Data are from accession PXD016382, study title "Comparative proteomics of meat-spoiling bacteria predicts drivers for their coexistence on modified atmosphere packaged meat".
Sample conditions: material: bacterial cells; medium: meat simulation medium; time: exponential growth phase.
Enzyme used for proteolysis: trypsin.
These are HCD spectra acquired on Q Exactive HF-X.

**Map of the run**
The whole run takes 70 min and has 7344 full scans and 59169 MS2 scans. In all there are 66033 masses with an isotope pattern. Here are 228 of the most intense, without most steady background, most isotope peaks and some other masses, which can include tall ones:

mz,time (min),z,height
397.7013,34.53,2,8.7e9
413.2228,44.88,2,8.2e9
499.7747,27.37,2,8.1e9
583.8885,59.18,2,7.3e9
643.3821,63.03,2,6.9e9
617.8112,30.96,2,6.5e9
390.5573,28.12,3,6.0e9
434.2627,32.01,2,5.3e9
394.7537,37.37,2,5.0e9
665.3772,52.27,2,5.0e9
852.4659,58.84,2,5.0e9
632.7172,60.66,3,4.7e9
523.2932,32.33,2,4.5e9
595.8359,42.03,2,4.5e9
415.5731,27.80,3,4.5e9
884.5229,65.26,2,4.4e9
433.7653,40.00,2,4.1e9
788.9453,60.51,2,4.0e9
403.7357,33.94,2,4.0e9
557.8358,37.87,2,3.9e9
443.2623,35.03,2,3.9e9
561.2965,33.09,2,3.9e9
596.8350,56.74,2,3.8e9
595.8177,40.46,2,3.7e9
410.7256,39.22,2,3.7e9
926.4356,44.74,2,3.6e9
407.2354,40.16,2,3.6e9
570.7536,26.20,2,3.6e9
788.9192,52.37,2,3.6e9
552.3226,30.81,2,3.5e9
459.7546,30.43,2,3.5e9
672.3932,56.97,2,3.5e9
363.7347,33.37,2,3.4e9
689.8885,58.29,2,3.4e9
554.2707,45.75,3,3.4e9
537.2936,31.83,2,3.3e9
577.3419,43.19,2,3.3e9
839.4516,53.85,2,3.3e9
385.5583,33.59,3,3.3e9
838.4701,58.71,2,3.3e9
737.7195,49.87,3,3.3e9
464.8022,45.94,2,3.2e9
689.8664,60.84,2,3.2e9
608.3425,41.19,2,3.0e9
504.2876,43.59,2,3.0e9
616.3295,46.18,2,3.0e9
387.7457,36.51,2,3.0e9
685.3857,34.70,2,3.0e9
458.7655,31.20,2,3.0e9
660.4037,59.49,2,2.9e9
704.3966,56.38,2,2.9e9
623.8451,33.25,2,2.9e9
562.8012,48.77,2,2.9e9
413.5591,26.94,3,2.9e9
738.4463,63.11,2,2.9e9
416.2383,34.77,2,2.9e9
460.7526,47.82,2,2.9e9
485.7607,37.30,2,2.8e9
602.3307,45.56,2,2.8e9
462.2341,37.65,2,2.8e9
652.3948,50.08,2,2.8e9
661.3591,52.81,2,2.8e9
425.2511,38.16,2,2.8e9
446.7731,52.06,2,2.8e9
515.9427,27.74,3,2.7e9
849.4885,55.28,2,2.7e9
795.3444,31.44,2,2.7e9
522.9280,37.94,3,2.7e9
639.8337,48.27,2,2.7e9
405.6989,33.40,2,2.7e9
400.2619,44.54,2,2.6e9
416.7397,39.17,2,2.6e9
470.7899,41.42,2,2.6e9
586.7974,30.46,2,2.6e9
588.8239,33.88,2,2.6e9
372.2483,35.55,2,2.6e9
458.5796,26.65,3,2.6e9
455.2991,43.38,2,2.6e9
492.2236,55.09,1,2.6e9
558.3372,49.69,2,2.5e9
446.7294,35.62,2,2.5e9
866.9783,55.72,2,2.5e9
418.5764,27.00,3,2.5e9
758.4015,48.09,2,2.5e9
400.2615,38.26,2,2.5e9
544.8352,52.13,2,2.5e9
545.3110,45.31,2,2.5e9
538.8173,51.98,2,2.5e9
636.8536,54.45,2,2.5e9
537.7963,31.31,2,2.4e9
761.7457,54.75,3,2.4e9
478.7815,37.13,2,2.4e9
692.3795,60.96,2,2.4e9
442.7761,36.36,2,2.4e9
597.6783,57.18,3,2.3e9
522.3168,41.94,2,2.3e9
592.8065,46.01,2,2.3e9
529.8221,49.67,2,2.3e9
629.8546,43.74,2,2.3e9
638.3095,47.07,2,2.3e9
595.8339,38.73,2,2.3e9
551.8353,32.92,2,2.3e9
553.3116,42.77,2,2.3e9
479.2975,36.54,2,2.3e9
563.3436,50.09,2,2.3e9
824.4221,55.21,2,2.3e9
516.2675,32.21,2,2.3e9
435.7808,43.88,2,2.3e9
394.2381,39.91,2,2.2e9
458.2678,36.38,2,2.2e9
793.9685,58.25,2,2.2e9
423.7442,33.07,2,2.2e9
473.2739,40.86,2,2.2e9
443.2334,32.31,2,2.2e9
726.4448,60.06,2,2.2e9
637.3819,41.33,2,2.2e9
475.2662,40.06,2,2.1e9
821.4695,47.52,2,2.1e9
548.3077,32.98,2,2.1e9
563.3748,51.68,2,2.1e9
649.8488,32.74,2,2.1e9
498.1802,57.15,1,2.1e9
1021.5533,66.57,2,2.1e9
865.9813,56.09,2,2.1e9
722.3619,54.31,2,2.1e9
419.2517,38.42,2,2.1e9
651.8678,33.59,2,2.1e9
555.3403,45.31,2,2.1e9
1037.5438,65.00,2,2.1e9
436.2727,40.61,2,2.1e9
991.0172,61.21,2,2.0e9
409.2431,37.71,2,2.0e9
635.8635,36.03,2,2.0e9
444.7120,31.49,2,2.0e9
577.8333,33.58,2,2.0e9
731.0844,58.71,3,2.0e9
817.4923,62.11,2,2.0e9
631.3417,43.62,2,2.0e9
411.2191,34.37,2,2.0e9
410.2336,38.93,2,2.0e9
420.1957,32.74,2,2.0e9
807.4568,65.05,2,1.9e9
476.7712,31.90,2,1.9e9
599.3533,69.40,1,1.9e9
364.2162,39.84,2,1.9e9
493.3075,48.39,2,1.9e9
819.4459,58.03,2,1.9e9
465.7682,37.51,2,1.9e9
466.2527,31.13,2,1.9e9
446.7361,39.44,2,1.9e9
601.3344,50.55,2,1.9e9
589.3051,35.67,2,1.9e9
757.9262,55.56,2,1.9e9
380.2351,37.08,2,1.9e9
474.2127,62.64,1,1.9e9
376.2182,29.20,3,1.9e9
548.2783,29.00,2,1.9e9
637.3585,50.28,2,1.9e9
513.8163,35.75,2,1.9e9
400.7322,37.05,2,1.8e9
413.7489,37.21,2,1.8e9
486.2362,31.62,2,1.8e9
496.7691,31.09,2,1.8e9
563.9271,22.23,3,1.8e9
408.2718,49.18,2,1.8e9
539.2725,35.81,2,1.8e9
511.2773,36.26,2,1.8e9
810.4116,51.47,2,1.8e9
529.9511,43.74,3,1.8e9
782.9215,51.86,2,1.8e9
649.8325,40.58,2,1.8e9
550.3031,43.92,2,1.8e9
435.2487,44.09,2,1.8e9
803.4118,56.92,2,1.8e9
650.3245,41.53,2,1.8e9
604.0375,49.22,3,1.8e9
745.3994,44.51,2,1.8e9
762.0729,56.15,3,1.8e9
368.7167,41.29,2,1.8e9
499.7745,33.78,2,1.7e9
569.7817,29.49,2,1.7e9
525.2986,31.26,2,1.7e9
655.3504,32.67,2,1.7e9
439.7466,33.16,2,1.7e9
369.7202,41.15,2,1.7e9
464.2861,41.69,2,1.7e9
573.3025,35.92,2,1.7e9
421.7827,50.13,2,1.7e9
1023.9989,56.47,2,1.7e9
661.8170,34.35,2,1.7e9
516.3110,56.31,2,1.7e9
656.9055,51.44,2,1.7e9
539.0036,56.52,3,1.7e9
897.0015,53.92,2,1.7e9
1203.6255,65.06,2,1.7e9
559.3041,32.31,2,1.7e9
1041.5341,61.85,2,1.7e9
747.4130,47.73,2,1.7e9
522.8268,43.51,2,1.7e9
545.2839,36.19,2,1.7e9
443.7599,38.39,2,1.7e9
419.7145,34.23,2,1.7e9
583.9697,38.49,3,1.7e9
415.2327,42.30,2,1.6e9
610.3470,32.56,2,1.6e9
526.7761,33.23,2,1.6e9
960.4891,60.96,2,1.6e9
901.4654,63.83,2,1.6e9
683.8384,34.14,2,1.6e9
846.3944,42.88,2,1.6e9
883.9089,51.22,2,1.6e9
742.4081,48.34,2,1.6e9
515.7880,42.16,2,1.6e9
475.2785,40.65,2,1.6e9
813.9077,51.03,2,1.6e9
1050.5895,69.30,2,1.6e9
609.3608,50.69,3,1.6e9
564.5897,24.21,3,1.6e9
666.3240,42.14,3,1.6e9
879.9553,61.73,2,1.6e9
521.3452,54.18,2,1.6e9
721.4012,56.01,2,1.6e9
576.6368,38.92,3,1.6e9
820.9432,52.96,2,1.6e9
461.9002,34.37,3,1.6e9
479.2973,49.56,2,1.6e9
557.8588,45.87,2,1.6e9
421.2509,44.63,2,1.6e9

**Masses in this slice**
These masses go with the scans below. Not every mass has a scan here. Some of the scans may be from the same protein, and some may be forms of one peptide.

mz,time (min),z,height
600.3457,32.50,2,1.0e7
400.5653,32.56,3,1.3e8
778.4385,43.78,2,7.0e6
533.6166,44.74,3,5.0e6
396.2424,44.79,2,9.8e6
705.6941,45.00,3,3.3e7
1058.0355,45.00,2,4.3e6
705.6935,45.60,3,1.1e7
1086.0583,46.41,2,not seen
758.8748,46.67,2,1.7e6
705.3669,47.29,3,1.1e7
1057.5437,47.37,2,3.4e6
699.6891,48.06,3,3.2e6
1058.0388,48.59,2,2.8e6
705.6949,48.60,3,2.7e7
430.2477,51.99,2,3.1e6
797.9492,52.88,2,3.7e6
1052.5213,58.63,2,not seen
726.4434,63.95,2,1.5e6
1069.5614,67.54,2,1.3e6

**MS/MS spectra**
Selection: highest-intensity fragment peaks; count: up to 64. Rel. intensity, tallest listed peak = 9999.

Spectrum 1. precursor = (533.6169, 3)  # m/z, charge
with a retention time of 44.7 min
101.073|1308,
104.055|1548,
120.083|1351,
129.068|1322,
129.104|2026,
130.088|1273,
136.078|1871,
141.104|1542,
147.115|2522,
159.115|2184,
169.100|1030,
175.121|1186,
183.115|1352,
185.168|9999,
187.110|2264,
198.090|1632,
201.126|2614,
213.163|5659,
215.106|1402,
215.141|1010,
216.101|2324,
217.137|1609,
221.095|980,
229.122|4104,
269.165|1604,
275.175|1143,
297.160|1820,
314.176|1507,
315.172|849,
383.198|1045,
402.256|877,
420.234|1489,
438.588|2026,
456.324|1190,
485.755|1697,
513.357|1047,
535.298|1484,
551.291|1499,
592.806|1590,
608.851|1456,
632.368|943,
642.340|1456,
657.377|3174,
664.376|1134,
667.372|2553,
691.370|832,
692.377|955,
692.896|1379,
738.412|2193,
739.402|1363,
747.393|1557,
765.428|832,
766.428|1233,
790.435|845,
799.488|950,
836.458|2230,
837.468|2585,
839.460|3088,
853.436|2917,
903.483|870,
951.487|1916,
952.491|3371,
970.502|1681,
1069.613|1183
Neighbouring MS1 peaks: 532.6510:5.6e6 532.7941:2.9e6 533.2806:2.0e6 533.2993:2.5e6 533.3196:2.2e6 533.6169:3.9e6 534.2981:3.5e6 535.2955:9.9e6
Sequence: GASVVDVMTAGAHGVAR picked at isotope +1
Conf.: secure, 99%
Source protein: 6-phospho-beta-glucosidase (CNY62_08265, A0A1D2LVZ2)
Fragment matches: {"a2": 101.073, "imm M": 104.055, "b2": 129.068, "y1": 175.121, "b3-H2O": 198.090, "b3": 216.101, "b4-H2O": 297.160, "VVD internal": 314.176, "b4": 315.172, "y4": 402.256, "y9++": 420.234, "y10++": 485.755, "y12++": 592.806, "y13++": 642.340, "y7": 667.372, "y8": 738.412, "y9": 839.460, "y10-H2O": 952.491, "y10": 970.502}

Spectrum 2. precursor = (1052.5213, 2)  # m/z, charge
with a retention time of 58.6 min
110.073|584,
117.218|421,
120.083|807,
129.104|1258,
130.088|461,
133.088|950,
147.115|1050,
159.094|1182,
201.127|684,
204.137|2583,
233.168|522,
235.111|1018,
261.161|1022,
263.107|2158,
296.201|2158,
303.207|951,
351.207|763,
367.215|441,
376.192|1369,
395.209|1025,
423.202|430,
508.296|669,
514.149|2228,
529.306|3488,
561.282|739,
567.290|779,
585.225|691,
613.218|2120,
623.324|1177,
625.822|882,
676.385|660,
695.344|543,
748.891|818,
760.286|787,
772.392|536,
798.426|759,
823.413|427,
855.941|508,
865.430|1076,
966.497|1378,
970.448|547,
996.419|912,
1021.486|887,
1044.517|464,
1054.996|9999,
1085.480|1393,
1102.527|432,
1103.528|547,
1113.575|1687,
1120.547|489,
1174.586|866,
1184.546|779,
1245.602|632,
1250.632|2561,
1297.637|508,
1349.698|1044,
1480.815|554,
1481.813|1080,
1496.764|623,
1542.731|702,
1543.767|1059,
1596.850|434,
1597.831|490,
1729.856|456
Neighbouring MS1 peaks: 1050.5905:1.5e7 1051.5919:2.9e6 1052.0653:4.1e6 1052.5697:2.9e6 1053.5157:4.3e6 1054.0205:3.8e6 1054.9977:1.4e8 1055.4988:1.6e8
Sequence: DFLWGGALAAHQFEGGWNK
Conf.: probable, 90%
Source protein: 6-phospho-beta-glucosidase (CNY62_08265, A0A1D2LVZ2)
Fragment matches: {"imm H": 110.073, "imm F": 120.083, "y1-H2O": 129.104, "y1-NH3": 130.088, "y1": 147.115, "imm W": 159.094, "a2": 235.111, "y2": 261.161, "b2": 263.107, "b3": 376.192, "y5": 561.282, "b14++": 772.392, "b18-H2O++": 970.448, "y9-NH3": 1085.480, "y9": 1102.527, "y9 isotope": 1103.528, "b14": 1543.767}

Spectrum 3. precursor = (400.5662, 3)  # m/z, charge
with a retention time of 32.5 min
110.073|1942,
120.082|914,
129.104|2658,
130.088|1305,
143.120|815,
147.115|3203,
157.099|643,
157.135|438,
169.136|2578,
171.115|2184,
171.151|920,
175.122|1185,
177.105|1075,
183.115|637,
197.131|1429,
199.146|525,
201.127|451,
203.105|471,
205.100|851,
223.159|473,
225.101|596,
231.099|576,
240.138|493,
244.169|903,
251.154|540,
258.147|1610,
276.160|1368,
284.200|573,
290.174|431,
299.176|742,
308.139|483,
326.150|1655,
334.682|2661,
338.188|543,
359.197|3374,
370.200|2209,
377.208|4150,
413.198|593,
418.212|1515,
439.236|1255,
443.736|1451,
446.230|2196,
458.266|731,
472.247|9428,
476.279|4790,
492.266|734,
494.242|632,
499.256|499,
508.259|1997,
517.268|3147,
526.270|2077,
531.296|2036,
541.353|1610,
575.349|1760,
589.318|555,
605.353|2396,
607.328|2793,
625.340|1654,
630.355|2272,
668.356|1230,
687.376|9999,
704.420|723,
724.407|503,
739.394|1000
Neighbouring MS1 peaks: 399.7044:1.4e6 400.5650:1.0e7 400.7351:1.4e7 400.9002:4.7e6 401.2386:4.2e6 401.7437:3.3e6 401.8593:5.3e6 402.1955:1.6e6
Sequence: TSHISVVVTEK
Conf.: secure, 99%
Source protein: Large ribosomal subunit protein uL22 (rplV, A0A1D2LCI4)
Fragment matches: {"imm H": 110.073, "y1-H2O": 129.104, "y1-NH3": 130.088, "y1": 147.115, "y2-H2O": 258.147, "y2": 276.160, "b3-H2O": 308.139, "b3": 326.150, "SHI internal": 338.188, "y3-H2O": 359.197, "y3": 377.208, "b4": 439.236, "y4-H2O": 458.266, "y4": 476.279, "b5-H2O": 508.259, "b5": 526.270, "y5": 575.349, "b6-H2O": 607.328, "b6": 625.340, "b7": 724.407}
Probably mixed in: IGLASPDK (2+), giving b2 171.115, b3 284.200, y4 446.230, y5 517.268, y6 630.355, y7 687.376

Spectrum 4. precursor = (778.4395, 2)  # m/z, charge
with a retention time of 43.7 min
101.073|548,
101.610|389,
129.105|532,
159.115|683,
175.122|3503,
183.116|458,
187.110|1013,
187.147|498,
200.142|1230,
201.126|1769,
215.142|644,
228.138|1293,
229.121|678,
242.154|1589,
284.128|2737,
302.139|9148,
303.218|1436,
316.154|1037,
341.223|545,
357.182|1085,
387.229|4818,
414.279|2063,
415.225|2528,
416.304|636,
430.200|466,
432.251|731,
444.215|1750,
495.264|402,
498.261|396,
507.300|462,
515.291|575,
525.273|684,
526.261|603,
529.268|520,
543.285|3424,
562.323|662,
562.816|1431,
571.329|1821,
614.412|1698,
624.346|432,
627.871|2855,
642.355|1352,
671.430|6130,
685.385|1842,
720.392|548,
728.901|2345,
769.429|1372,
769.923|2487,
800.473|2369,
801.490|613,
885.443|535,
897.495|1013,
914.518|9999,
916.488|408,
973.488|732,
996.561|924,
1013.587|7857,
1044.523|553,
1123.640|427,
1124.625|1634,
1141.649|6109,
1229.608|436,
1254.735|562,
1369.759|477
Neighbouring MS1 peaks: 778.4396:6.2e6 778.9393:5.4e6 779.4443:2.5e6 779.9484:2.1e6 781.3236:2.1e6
Sequence: VSDIQVNEGPTLKR
Conf.: secure, 99%
Source protein: Large ribosomal subunit protein uL22 (rplV, A0A1D2LCI4)
Fragment matches: {"imm Q": 101.073, "a2": 159.115, "y1": 175.122, "b2": 187.110, "TL-CO internal": 187.147, "QV-CO internal": 200.142, "DI-CO internal": 201.126, "TL internal": 215.142, "QV internal": 228.138, "DI internal": 229.121, "IQ internal": 242.154, "b3-H2O": 284.128, "b3": 302.139, "y2": 303.218, "SDI internal": 316.154, "IQV internal": 341.223, "DIQ internal": 357.182, "a4": 387.229, "b4": 415.225, "y3": 416.304, "SDIQ internal": 444.215, "y9++": 507.300, "a5": 515.291, "b5-H2O": 525.273, "b5-NH3": 526.261, "b5": 543.285, "y10-H2O++": 562.323, "y10-NH3++": 562.816, "y10++": 571.329, "y5": 614.412, "b6-H2O": 624.346, "y11++": 627.871, "b6": 642.355, "y6": 671.430, "y12++": 685.385, "y13-NH3++": 720.392, "y13++": 728.901, "prec-H2O++": 769.429, "prec-NH3++": 769.923, "y7": 800.473, "b8": 885.443, "y8-NH3": 897.495, "y8": 914.518, "y9-NH3": 996.561, "y9": 1013.587, "y10-H2O": 1123.640, "y10-NH3": 1124.625, "y10": 1141.649, "y11": 1254.735, "y12": 1369.759}

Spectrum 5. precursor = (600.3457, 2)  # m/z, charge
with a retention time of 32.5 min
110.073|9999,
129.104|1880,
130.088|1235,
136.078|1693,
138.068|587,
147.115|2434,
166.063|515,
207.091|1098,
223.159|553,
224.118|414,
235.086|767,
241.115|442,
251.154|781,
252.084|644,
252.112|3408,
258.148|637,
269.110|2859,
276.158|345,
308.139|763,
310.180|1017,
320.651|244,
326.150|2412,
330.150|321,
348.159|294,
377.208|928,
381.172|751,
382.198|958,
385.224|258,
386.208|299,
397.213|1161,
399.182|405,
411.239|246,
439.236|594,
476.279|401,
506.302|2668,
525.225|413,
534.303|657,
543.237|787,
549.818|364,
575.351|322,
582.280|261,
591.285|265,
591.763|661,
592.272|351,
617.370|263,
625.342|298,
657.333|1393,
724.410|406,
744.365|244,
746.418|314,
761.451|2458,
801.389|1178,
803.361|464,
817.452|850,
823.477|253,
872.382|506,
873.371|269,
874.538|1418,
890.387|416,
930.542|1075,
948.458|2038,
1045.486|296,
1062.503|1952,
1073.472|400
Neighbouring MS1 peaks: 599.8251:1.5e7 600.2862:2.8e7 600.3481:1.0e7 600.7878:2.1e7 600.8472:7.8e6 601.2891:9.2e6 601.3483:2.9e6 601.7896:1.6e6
Same neutral mass as scan 3, in a different charge state and at about the same time. Recurring here: that scan's b4, b6, b7, y1, y2, y3, y4 and y5.
Sequence: TSHISVVVTEK
Conf.: secure, 99%
Source protein: Large ribosomal subunit protein uL22 (rplV, A0A1D2LCI4)
Fragment matches: {"imm H": 110.073, "y1-H2O": 129.104, "y1-NH3": 130.088, "y1": 147.115, "HI-CO internal": 223.159, "HI internal": 251.154, "y2-H2O": 258.148, "y2": 276.158, "b3-H2O": 308.139, "b3": 326.150, "y3": 377.208, "a4": 411.239, "b4": 439.236, "y4": 476.279, "y9++": 506.302, "y10++": 549.818, "y5": 575.351, "b6": 625.342, "b7": 724.410, "y7": 761.451, "b8": 823.477, "y8": 874.538}
Probably mixed in: HNFGSPYSYK (2+), giving b2 252.112, y2 310.180, y3 397.213, b3 399.182, b5 543.237, y5 657.333, y6 744.365, y7 801.389, b7 803.361, b8 890.387, y8 948.458, y9 1062.503

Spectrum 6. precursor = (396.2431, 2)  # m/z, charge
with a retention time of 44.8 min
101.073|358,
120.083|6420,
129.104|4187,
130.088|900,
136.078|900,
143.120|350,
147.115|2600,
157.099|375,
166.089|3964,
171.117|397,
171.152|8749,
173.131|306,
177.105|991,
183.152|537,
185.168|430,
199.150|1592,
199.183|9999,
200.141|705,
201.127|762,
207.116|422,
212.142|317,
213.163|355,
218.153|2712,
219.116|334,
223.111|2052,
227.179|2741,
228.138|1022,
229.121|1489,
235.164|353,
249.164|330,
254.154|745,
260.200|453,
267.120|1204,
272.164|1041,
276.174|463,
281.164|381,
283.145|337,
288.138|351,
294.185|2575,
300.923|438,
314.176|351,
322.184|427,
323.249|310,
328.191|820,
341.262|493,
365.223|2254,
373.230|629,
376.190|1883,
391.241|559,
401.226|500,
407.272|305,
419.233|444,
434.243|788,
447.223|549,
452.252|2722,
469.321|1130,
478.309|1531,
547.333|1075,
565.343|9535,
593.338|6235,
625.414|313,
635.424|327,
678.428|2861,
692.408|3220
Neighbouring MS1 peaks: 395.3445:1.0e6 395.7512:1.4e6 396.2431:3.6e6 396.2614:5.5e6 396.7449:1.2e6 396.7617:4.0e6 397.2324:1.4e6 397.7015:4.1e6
Sequence: VVDLFAK
Conf.: secure, 99%
Source protein: 6-phospho-beta-glucosidase (CNY62_08265, A0A1D2LVZ2)
Fragment matches: {"imm F": 120.083, "y1-H2O": 129.104, "y1-NH3": 130.088, "y1": 147.115, "a2": 171.152, "b2": 199.150, "y2-H2O": 200.141, "y2-NH3": 201.127, "y2": 218.153, "b3": 314.176, "VDL internal": 328.191, "y3": 365.223, "DLF internal": 376.190, "y4": 478.309, "y5": 593.338, "y6": 692.408}

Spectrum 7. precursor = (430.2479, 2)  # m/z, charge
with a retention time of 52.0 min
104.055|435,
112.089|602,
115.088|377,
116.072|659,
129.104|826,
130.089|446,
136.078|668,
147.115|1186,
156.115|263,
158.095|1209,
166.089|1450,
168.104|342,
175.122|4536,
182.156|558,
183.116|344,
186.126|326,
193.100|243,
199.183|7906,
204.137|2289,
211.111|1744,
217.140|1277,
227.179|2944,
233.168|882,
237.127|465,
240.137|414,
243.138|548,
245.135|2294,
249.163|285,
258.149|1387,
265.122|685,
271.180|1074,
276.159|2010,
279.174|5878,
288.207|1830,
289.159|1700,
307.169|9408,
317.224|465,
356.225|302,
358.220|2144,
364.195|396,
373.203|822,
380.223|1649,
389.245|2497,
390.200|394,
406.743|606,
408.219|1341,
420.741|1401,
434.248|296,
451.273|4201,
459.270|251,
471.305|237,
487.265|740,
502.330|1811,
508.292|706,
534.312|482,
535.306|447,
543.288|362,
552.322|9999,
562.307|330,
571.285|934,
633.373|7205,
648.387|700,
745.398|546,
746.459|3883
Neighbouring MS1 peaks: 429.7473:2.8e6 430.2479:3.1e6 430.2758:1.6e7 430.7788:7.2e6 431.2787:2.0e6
Sequence: MIKNPEK
Conf.: outside chance, 35%
Not ruled out: LKMPNEK - outside chance, 5%
Source protein: Foldase protein PrsA (prsA, A0AAW8RA13, Carnobacterium divergens), if the peptide is right
Fragment matches, taking the likeliest candidate: {"imm M": 104.055, "y1-H2O": 129.104, "y1-NH3": 130.089, "y1": 147.115, "a2": 217.140, "b2": 245.135, "y2-H2O": 258.149, "y2": 276.159}
Probably mixed in: ILMLLEK (2+), giving b2 227.179, b3 358.220, y3 389.245, b4 471.305, y4 502.330, y5 633.373, y6 746.459

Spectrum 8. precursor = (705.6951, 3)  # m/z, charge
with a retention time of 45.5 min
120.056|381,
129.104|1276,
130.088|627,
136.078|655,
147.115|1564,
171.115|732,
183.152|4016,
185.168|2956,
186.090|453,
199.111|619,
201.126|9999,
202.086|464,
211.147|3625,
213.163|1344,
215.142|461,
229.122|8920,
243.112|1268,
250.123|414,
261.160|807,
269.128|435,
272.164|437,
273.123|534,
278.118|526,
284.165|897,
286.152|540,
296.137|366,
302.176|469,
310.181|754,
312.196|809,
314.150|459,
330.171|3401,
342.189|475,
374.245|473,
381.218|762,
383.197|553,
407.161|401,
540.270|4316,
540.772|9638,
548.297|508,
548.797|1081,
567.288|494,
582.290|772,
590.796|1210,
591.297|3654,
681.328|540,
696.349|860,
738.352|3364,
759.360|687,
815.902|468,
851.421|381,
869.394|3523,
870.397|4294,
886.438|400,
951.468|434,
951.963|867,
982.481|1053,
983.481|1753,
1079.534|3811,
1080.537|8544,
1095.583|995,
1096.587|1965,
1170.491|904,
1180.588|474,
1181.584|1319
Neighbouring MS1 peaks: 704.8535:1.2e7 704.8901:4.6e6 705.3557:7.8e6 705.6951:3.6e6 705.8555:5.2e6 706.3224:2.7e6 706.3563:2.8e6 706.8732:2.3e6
Sequence: VLNSAIAN[+0.9840]AEHNYDLDINK
Conf.: uncertain, 45%
Not ruled out: VLNSAIANAEHN[+0.9840]YDLDINK - outside chance, 35%
Source protein: Large ribosomal subunit protein uL22 (rplV, A0A1D2LCI4), if the peptide is right
Fragment matches, taking the likeliest candidate: {"y1-H2O": 129.104, "y1-NH3": 130.088, "imm Y": 136.078, "y1": 147.115, "a2": 185.168, "b2": 213.163, "y2": 261.160, "b3-NH3": 310.181, "y3": 374.245, "y13++": 759.360, "y14++": 815.902, "y15++": 851.421, "y17++": 951.963}

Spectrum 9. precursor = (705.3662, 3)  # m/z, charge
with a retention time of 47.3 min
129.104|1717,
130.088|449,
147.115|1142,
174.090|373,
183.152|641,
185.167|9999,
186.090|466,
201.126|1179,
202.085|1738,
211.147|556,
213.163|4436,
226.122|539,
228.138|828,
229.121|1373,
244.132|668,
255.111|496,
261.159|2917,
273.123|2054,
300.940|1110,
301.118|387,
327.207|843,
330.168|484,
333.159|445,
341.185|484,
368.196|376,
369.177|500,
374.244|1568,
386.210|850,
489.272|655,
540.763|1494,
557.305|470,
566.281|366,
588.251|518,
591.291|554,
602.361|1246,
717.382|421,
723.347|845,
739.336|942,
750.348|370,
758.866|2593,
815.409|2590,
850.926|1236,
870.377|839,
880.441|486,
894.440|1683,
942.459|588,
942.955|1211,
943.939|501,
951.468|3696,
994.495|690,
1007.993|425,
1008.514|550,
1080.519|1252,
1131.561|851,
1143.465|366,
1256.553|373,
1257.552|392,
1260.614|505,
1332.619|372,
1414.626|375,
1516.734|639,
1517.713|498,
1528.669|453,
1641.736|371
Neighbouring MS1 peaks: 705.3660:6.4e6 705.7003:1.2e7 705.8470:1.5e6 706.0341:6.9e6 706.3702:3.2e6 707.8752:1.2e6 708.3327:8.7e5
Sequence: VLNSAIANAEHNYDLDINK
Conf.: secure, 99%
Source protein: Large ribosomal subunit protein uL22 (rplV, A0A1D2LCI4)
Fragment matches: {"y1-H2O": 129.104, "y1-NH3": 130.088, "y1": 147.115, "NS-CO internal": 174.090, "a2": 185.167, "AN internal": 186.090, "DL-CO internal": 201.126, "NS internal": 202.085, "b2": 213.163, "LN internal": 228.138, "DL internal": 229.121, "y2-NH3": 244.132, "NSA-H2O internal": 255.111, "y2": 261.159, "NSA internal": 273.123, "b3": 327.207, "y3": 374.244, "LNSA internal": 386.210, "y4": 489.272, "y9++": 566.281, "y5": 602.361, "y6": 717.382, "y12++": 723.347, "y13-NH3++": 750.348, "y13++": 758.866, "y14++": 815.409, "y15++": 850.926, "y16++": 894.440, "y17-H2O++": 942.459, "y17-NH3++": 942.955, "y17++": 951.468, "y8": 994.495, "y9": 1131.561, "y10": 1260.614, "y13": 1516.734}

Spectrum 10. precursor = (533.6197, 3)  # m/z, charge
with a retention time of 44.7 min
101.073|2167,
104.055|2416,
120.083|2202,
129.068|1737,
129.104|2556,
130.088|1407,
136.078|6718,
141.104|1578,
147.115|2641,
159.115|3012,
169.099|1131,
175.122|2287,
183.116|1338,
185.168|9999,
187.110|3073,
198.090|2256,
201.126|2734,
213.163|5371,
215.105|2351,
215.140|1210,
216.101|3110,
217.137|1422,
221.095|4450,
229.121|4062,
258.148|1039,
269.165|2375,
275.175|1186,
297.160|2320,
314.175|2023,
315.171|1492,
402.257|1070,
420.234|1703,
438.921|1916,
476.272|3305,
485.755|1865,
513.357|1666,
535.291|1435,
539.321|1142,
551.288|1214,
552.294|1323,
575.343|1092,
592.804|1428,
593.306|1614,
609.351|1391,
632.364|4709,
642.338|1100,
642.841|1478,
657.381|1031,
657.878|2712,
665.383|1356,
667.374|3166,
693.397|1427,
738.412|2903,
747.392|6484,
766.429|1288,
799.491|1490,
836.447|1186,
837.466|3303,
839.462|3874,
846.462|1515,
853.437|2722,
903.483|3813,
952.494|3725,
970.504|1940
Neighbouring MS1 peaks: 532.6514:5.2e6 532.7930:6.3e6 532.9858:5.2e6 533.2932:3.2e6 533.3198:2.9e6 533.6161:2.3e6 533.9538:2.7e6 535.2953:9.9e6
Sequence: GASVVDVMTAGAHGVAR picked at isotope +1
Conf.: secure, 99%
Source protein: 6-phospho-beta-glucosidase (CNY62_08265, A0A1D2LVZ2)
Fragment matches: {"a2": 101.073, "imm M": 104.055, "b2": 129.068, "y1": 175.122, "b3-H2O": 198.090, "b3": 216.101, "ASV internal": 258.148, "b4-H2O": 297.160, "VVD internal": 314.175, "b4": 315.171, "y4": 402.257, "y9++": 420.234, "y10++": 485.755, "y11++": 535.291, "y12++": 592.804, "y12++ isotope": 593.306, "y13++": 642.338, "y13++ isotope": 642.841, "y7": 667.374, "y8": 738.412, "y9": 839.462, "y10-H2O": 952.494, "y10": 970.504}

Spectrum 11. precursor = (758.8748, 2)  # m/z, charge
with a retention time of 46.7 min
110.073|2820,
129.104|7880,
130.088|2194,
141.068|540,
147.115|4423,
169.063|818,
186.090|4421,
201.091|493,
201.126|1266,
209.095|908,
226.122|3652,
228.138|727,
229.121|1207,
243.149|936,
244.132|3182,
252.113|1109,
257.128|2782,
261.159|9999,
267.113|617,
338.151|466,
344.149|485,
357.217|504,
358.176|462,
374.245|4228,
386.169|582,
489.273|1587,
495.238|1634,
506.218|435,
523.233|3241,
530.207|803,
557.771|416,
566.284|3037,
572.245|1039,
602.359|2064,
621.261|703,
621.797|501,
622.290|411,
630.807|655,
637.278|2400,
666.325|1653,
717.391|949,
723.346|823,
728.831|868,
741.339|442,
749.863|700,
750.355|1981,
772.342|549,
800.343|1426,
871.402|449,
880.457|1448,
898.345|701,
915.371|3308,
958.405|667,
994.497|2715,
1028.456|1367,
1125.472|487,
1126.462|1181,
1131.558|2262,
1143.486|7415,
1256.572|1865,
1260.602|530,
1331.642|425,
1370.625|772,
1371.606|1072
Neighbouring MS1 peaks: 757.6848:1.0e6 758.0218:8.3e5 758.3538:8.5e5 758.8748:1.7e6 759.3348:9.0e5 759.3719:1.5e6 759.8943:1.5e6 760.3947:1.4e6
Against scan 9, the neutral mass is about 597.34 Da lighter. Recurring here: that scan's y4, y5, y6, y8, y9, y9++, y10 and y12++.
Sequence: ANAEHNYDLDINK
Conf.: probable, 90%
Source protein: Large ribosomal subunit protein uL22 (rplV, A0A1D2LCI4)
Fragment matches: {"imm H": 110.073, "y1-H2O": 129.104, "y1-NH3": 130.088, "y1": 147.115, "b2-NH3": 169.063, "b2": 186.090, "AE internal": 201.091, "DL-CO internal": 201.126, "IN internal": 228.138, "DL internal": 229.121, "y2-H2O": 243.149, "y2-NH3": 244.132, "HN internal": 252.113, "b3": 257.128, "y2": 261.159, "EH internal": 267.113, "AEH internal": 338.151, "DLD internal": 344.149, "y3-NH3": 357.217, "a4": 358.176, "y3": 374.245, "b4": 386.169, "y4": 489.273, "a5": 495.238, "b9-NH3++": 506.218, "b5": 523.233, "HNYD internal": 530.207, "y9-NH3++": 557.771, "y9++": 566.284, "b10++": 572.245, "y5": 602.359, "y10-H2O++": 621.797, "y10-NH3++": 622.290, "y10++": 630.807, "b6": 637.278, "y11++": 666.325, "y6": 717.391, "y12++": 723.346, "prec-H2O++": 749.863, "prec-NH3++": 750.355, "b7": 800.343, "y7": 880.457, "b8-NH3": 898.345, "b8": 915.371, "y8": 994.497, "b9": 1028.456, "b10-H2O": 1125.472, "b10-NH3": 1126.462, "y9": 1131.558, "b10": 1143.486, "b11": 1256.572, "y10": 1260.602, "y11": 1331.642, "b12": 1370.625}

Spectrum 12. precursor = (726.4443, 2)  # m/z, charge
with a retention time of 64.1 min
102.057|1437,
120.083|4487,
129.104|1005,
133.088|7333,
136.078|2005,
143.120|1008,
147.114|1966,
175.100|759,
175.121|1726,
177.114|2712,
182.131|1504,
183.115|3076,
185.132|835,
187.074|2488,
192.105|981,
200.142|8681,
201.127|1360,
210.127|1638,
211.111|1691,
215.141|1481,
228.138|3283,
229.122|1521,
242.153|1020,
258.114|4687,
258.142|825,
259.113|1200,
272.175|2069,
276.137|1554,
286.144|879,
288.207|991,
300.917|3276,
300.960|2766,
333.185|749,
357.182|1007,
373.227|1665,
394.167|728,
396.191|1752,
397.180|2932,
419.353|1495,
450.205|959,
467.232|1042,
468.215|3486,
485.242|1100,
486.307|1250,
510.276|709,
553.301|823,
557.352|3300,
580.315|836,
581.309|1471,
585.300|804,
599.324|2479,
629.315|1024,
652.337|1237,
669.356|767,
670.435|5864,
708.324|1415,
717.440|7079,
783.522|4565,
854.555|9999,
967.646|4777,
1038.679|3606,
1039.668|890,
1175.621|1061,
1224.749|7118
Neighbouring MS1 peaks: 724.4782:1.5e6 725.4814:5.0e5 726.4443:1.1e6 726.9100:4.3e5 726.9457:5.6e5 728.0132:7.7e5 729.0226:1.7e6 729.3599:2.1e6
Sequence: QVGEAIAILALTPR
Conf.: secure, 99%
Source protein: Large ribosomal subunit protein uL22 (rplV, A0A1D2LCI4)
Fragment matches: {"imm E": 102.057, "y1": 175.121, "AI internal": 185.132, "GE internal": 187.074, "a2": 200.142, "b2-H2O": 210.127, "b2-NH3": 211.111, "LT internal": 215.141, "b2": 228.138, "GEA internal": 258.114, "y2": 272.175, "VGE internal": 286.144, "VGEA internal": 357.182, "y3": 373.227, "b4-H2O": 396.191, "b4-NH3": 397.180, "b5-H2O": 467.232, "b5-NH3": 468.215, "b5": 485.242, "y4": 486.307, "y5": 557.352, "b6-H2O": 580.315, "b6-NH3": 581.309, "b7-NH3": 652.337, "b7": 669.356, "y6": 670.435, "prec-H2O++": 717.440, "y7": 783.522, "y8": 854.555, "y9": 967.646, "y10": 1038.679, "y12": 1224.749}

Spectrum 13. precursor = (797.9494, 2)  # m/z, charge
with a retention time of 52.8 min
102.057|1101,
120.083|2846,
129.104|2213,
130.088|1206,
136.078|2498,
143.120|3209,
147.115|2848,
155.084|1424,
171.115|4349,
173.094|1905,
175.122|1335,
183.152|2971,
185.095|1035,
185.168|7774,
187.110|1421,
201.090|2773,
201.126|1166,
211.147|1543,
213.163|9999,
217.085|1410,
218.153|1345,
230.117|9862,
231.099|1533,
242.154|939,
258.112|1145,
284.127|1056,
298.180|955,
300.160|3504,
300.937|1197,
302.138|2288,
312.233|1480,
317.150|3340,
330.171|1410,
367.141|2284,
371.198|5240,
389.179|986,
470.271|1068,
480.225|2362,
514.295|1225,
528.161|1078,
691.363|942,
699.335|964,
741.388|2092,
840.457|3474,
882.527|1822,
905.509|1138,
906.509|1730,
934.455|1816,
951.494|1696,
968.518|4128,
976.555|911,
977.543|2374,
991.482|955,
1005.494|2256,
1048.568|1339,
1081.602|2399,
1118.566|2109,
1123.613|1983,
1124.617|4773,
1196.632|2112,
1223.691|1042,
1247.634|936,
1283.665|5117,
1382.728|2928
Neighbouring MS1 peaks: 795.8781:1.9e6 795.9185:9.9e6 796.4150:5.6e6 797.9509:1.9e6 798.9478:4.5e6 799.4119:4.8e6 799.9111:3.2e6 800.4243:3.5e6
Sequence: LVVSDIQVN[-17.0265]EGPTLK
Conf.: favoured, 65%
Source protein: Large ribosomal subunit protein uL22 (rplV, A0A1D2LCI4), if the peptide is right
Fragment matches: {"imm E": 102.057, "y1-H2O": 129.104, "y1-NH3": 130.088, "y1": 147.115, "a2": 185.168, "b2": 213.163, "EGP internal": 284.127, "VSD internal": 302.138, "b3": 312.233, "y7++": 371.198, "b5": 514.295, "y7": 741.388, "y8": 840.457, "y9-NH3": 951.494, "y9": 968.518, "y10": 1081.602, "y11": 1196.632, "y12": 1283.665, "y13": 1382.728}

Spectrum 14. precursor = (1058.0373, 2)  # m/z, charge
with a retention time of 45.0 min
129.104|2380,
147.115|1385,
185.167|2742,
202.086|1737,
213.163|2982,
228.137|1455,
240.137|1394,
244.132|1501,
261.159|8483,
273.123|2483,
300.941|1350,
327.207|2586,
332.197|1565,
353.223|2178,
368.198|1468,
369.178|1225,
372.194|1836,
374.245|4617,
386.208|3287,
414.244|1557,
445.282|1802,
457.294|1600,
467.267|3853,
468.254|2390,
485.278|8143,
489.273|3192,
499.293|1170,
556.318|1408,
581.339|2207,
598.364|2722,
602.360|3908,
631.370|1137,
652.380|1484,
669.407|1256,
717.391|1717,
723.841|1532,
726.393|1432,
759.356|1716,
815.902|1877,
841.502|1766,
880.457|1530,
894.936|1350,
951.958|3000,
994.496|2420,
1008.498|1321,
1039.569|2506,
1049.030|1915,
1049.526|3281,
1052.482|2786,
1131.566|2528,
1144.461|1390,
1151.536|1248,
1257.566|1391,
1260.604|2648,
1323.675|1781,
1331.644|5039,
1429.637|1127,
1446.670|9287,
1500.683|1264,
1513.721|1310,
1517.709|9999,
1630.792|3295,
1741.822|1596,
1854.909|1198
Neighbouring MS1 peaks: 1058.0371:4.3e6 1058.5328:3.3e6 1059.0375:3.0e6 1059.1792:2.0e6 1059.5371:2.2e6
Compared with scan 9, the neutral mass is about 0.98 Da heavier. Shared peaks include that scan's y2, y3, y4, y5, y6, y8, y9 and y10. Shifted by that mass, divided by the ion's charge: scan 9's y12++ to 723.841, y13 to 1517.709, y13++ to 759.356, y14++ to 815.902, y16++ to 894.936.
Sequence: VLNSAIAN[+0.9840]AEHNYDLDINK
Conf.: secure, 98%
Source protein: Large ribosomal subunit protein uL22 (rplV, A0A1D2LCI4)
Fragment matches: {"y1-H2O": 129.104, "y1": 147.115, "a2": 185.167, "NS internal": 202.086, "b2": 213.163, "LN internal": 228.137, "y2-NH3": 244.132, "y2": 261.159, "NSA internal": 273.123, "b3": 327.207, "y3": 374.245, "LNSA internal": 386.208, "b4": 414.244, "b5-H2O": 467.267, "b5-NH3": 468.254, "b5": 485.278, "y4": 489.273, "b6-NH3": 581.339, "b6": 598.364, "y5": 602.360, "b7-NH3": 652.380, "b7": 669.407, "y6": 717.391, "y12++": 723.841, "y13++": 759.356, "y14++": 815.902, "y7": 880.457, "y16++": 894.936, "y17++": 951.958, "y8": 994.496, "y18++": 1008.498, "prec-H2O++": 1049.030, "prec-NH3++": 1049.526, "y9": 1131.566, "y10": 1260.604, "y11": 1331.644, "y12-NH3": 1429.637, "y12": 1446.670, "y13-NH3": 1500.683, "b14": 1513.721, "y13": 1517.709, "y14": 1630.792, "b16": 1741.822, "b17": 1854.909}

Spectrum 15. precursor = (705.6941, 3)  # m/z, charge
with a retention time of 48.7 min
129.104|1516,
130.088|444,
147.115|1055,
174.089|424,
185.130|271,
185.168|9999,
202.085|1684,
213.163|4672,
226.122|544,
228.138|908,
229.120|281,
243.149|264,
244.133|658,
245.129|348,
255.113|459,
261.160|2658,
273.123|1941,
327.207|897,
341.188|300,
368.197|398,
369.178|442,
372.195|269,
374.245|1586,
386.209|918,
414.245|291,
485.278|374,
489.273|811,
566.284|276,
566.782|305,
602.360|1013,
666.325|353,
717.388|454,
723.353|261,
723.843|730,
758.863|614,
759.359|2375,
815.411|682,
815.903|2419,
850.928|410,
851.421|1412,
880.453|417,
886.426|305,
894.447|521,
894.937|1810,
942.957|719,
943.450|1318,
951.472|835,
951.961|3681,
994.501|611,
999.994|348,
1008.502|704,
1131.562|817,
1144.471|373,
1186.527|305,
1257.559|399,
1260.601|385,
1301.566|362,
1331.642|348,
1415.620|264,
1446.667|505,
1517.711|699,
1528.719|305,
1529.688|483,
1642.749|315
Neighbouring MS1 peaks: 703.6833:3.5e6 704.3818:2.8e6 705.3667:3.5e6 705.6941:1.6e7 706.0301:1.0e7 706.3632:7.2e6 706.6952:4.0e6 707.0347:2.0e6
The same neutral mass as scan 14, in a different charge state, but 4 min later. Recurring here: scan 14's y12, y12++, y13, y13++, y14++, y16++, y17++ and y18++.
Sequence: VLNSAIAN[+0.9840]AEHNYDLDINK
Conf.: secure, 99%
Source protein: Large ribosomal subunit protein uL22 (rplV, A0A1D2LCI4)
Fragment matches: {"y1-H2O": 129.104, "y1-NH3": 130.088, "y1": 147.115, "NS-CO internal": 174.089, "AI internal": 185.130, "a2": 185.168, "NS internal": 202.085, "b2": 213.163, "LN internal": 228.138, "DL internal": 229.120, "y2-H2O": 243.149, "y2-NH3": 244.133, "NSA-H2O internal": 255.113, "y2": 261.160, "NSA internal": 273.123, "b3": 327.207, "y3": 374.245, "LNSA internal": 386.209, "b4": 414.245, "b5": 485.278, "y4": 489.273, "y9++": 566.284, "y9++ isotope": 566.782, "y5": 602.360, "y11++": 666.325, "y6": 717.388, "y12++": 723.843, "y13++": 759.359, "y14++": 815.903, "y15++": 851.421, "y7": 880.453, "y16-NH3++": 886.426, "y16++": 894.937, "y17-H2O++": 942.957, "y17-NH3++": 943.450, "y17++": 951.961, "y8": 994.501, "y18-NH3++": 999.994, "y18++": 1008.502, "y9": 1131.562, "y10": 1260.601, "y11": 1331.642, "y12": 1446.667, "y13": 1517.711}

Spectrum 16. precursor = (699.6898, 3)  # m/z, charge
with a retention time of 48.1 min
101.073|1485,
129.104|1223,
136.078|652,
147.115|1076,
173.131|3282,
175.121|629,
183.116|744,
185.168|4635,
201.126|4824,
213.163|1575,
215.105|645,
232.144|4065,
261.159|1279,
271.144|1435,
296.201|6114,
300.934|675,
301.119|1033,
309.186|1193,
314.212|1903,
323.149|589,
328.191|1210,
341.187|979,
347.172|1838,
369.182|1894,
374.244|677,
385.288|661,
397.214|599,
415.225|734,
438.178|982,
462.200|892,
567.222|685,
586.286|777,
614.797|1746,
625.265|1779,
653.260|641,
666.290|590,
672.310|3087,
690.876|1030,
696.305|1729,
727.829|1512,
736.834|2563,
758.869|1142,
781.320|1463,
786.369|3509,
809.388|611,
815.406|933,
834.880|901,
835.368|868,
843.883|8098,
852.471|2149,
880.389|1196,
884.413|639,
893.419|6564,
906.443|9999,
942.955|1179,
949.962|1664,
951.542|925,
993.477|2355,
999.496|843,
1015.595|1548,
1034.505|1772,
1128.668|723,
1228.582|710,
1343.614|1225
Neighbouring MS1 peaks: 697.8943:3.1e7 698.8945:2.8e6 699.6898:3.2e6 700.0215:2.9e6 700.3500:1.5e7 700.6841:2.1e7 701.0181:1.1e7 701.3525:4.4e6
Sequence: VLN[-17.0265]SAIANAEHNYDLDINK
Conf.: uncertain, 40%
Source protein: Large ribosomal subunit protein uL22 (rplV, A0A1D2LCI4), if the peptide is right
Fragment matches: {"y1-H2O": 129.104, "imm Y": 136.078, "y1": 147.115, "a2": 185.168, "b2": 213.163, "y2": 261.159, "y3": 374.244, "b4": 397.214, "y13++": 758.869, "y14++": 815.406, "y17++": 942.955, "y18++": 999.496}

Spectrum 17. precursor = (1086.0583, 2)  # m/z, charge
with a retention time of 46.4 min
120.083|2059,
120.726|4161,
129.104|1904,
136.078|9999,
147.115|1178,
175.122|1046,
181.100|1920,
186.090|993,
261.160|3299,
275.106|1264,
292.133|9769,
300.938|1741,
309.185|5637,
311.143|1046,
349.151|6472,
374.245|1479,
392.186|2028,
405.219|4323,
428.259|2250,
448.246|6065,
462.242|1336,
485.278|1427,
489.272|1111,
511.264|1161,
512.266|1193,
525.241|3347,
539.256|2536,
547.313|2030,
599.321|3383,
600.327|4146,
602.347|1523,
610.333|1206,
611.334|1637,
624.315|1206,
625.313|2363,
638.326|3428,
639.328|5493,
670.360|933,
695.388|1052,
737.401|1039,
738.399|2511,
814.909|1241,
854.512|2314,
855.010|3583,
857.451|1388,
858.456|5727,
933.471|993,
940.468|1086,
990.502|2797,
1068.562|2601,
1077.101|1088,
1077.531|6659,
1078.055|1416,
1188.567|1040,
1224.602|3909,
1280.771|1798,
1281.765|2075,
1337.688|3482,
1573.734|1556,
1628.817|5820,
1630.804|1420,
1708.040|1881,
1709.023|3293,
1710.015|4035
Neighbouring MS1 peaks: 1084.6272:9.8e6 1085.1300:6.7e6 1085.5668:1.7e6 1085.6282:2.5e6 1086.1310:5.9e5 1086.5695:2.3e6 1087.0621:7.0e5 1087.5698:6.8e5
Sequence: VLNSAIANAEH[+57.0215]NYDLDINK
Conf.: outside chance, 30%
Not ruled out: VLNSAIANAEHNYD[+57.0215]LDINK - outside chance, 5%
Source protein: Large ribosomal subunit protein uL22 (rplV, A0A1D2LCI4), if the peptide is right
Fragment matches, taking the likeliest candidate: {"y1-H2O": 129.104, "imm Y": 136.078, "y1": 147.115, "y2": 261.160, "y3": 374.245, "b5": 485.278, "y4": 489.272, "y5": 602.347, "prec-NH3++": 1077.531, "y9": 1188.567, "y13": 1573.734}

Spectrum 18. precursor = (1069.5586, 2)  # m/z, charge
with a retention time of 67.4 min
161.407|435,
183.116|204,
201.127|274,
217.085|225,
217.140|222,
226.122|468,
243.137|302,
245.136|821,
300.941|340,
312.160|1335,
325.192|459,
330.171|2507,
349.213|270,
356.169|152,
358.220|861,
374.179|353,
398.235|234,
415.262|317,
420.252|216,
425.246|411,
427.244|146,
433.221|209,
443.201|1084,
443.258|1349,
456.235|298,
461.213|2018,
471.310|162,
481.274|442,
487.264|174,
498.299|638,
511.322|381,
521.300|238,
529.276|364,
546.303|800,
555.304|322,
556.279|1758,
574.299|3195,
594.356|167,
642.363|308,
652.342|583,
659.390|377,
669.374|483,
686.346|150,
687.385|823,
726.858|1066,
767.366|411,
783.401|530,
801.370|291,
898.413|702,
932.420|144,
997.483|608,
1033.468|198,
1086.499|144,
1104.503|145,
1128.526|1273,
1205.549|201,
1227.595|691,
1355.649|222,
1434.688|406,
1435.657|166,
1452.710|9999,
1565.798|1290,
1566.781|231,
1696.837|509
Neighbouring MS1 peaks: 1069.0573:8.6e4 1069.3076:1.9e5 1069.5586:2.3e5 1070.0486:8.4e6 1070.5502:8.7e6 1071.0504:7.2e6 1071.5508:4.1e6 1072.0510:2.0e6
Sequence: none found

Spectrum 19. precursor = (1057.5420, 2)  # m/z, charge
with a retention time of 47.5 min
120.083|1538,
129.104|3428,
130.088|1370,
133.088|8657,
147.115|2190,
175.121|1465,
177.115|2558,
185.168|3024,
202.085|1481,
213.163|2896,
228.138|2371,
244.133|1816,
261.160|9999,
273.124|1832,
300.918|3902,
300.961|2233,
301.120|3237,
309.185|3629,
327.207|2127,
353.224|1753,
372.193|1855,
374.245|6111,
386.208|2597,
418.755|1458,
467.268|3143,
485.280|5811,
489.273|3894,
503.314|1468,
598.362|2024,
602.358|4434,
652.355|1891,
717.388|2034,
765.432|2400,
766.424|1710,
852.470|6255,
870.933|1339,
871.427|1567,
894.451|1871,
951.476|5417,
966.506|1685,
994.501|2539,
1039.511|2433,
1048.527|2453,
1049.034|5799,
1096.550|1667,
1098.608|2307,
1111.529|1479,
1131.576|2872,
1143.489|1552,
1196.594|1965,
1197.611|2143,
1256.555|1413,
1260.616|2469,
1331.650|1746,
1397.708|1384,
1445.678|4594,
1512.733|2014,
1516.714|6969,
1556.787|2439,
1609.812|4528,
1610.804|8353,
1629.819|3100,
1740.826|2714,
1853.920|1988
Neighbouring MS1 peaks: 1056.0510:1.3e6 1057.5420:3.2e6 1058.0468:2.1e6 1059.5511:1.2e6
The same neutral mass as scan 9, at another charge and at about the same time. The peaks in common include scan 9's y5, y6, y8, y9, y10, y13, y16++ and y17++.
Sequence: VLNSAIANAEHNYDLDINK
Conf.: secure, 99%
Source protein: Large ribosomal subunit protein uL22 (rplV, A0A1D2LCI4)
Fragment matches: {"y1-H2O": 129.104, "y1-NH3": 130.088, "y1": 147.115, "a2": 185.168, "NS internal": 202.085, "b2": 213.163, "LN internal": 228.138, "y2-NH3": 244.133, "y2": 261.160, "NSA internal": 273.124, "b3": 327.207, "y3": 374.245, "LNSA internal": 386.208, "b5-H2O": 467.268, "b5": 485.280, "y4": 489.273, "b6": 598.362, "y5": 602.358, "y6": 717.388, "b8-H2O": 765.432, "b8-NH3": 766.424, "b16++": 870.933, "b16++ isotope": 871.427, "y16++": 894.451, "y17++": 951.476, "b10-NH3": 966.506, "y8": 994.501, "prec-H2O++": 1048.527, "prec-NH3++": 1049.034, "y9": 1131.576, "y10": 1260.616, "y11": 1331.650, "b13": 1397.708, "y12": 1445.678, "b14": 1512.733, "y13": 1516.714, "y14": 1629.819, "b16": 1740.826, "b17": 1853.920}

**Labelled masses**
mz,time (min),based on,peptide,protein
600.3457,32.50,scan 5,TSHISVVVTEK,rplV
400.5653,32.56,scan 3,TSHISVVVTEK,rplV
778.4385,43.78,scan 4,VSDIQVNEGPTLKR,rplV
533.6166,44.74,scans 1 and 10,GASVVDVMTAGAHGVAR picked at isotope +1,6-phospho-beta-glucosidase (A0A1D2LVZ2)
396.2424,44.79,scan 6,VVDLFAK,6-phospho-beta-glucosidase (A0A1D2LVZ2)
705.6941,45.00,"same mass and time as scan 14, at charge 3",VLNSAIAN[+0.9840]AEHNYDLDINK,rplV
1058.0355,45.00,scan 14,VLNSAIAN[+0.9840]AEHNYDLDINK,rplV
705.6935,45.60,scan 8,VLNSAIAN[+0.9840]AEHNYDLDINK (only a guess),"rplV, if the peptide is right"
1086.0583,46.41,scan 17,VLNSAIANAEH[+57.0215]NYDLDINK (only a guess),"rplV, if the peptide is right"
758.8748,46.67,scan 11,ANAEHNYDLDINK,rplV
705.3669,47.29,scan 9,VLNSAIANAEHNYDLDINK,rplV
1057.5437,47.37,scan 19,VLNSAIANAEHNYDLDINK,rplV
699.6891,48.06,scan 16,VLN[-17.0265]SAIANAEHNYDLDINK (only a guess),"rplV, if the peptide is right"
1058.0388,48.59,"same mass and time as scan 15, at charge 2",VLNSAIAN[+0.9840]AEHNYDLDINK,rplV
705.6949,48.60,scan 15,VLNSAIAN[+0.9840]AEHNYDLDINK,rplV
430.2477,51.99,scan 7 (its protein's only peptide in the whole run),MIKNPEK (only a guess),"prsA, if the peptide is right (rests on one peptide)"
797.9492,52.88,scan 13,LVVSDIQVN[-17.0265]EGPTLK (uncertain),"rplV, if the peptide is right"
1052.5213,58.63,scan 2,DFLWGGALAAHQFEGGWNK,6-phospho-beta-glucosidase (A0A1D2LVZ2)
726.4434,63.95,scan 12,QVGEAIAILALTPR,rplV
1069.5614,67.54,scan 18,no label,-

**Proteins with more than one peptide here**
- Scans 1, 2, 6 and 10: 3 peptides of 6-phospho-beta-glucosidase (CNY62_08265, A0A1D2LVZ2). These scans cover residues 8-26, 30-46 and 150-156 of its 480 residues.
- Scans 3, 4, 5, 9, 11, 12, 14, 15 and 19: 5 peptides of Large ribosomal subunit protein uL22 (rplV, A0A1D2LCI4). These scans cover residues 32-45, 54-72, 75-88 and 104-114 of its 114 residues. Scans 8, 13, 16 and 17 may belong here too.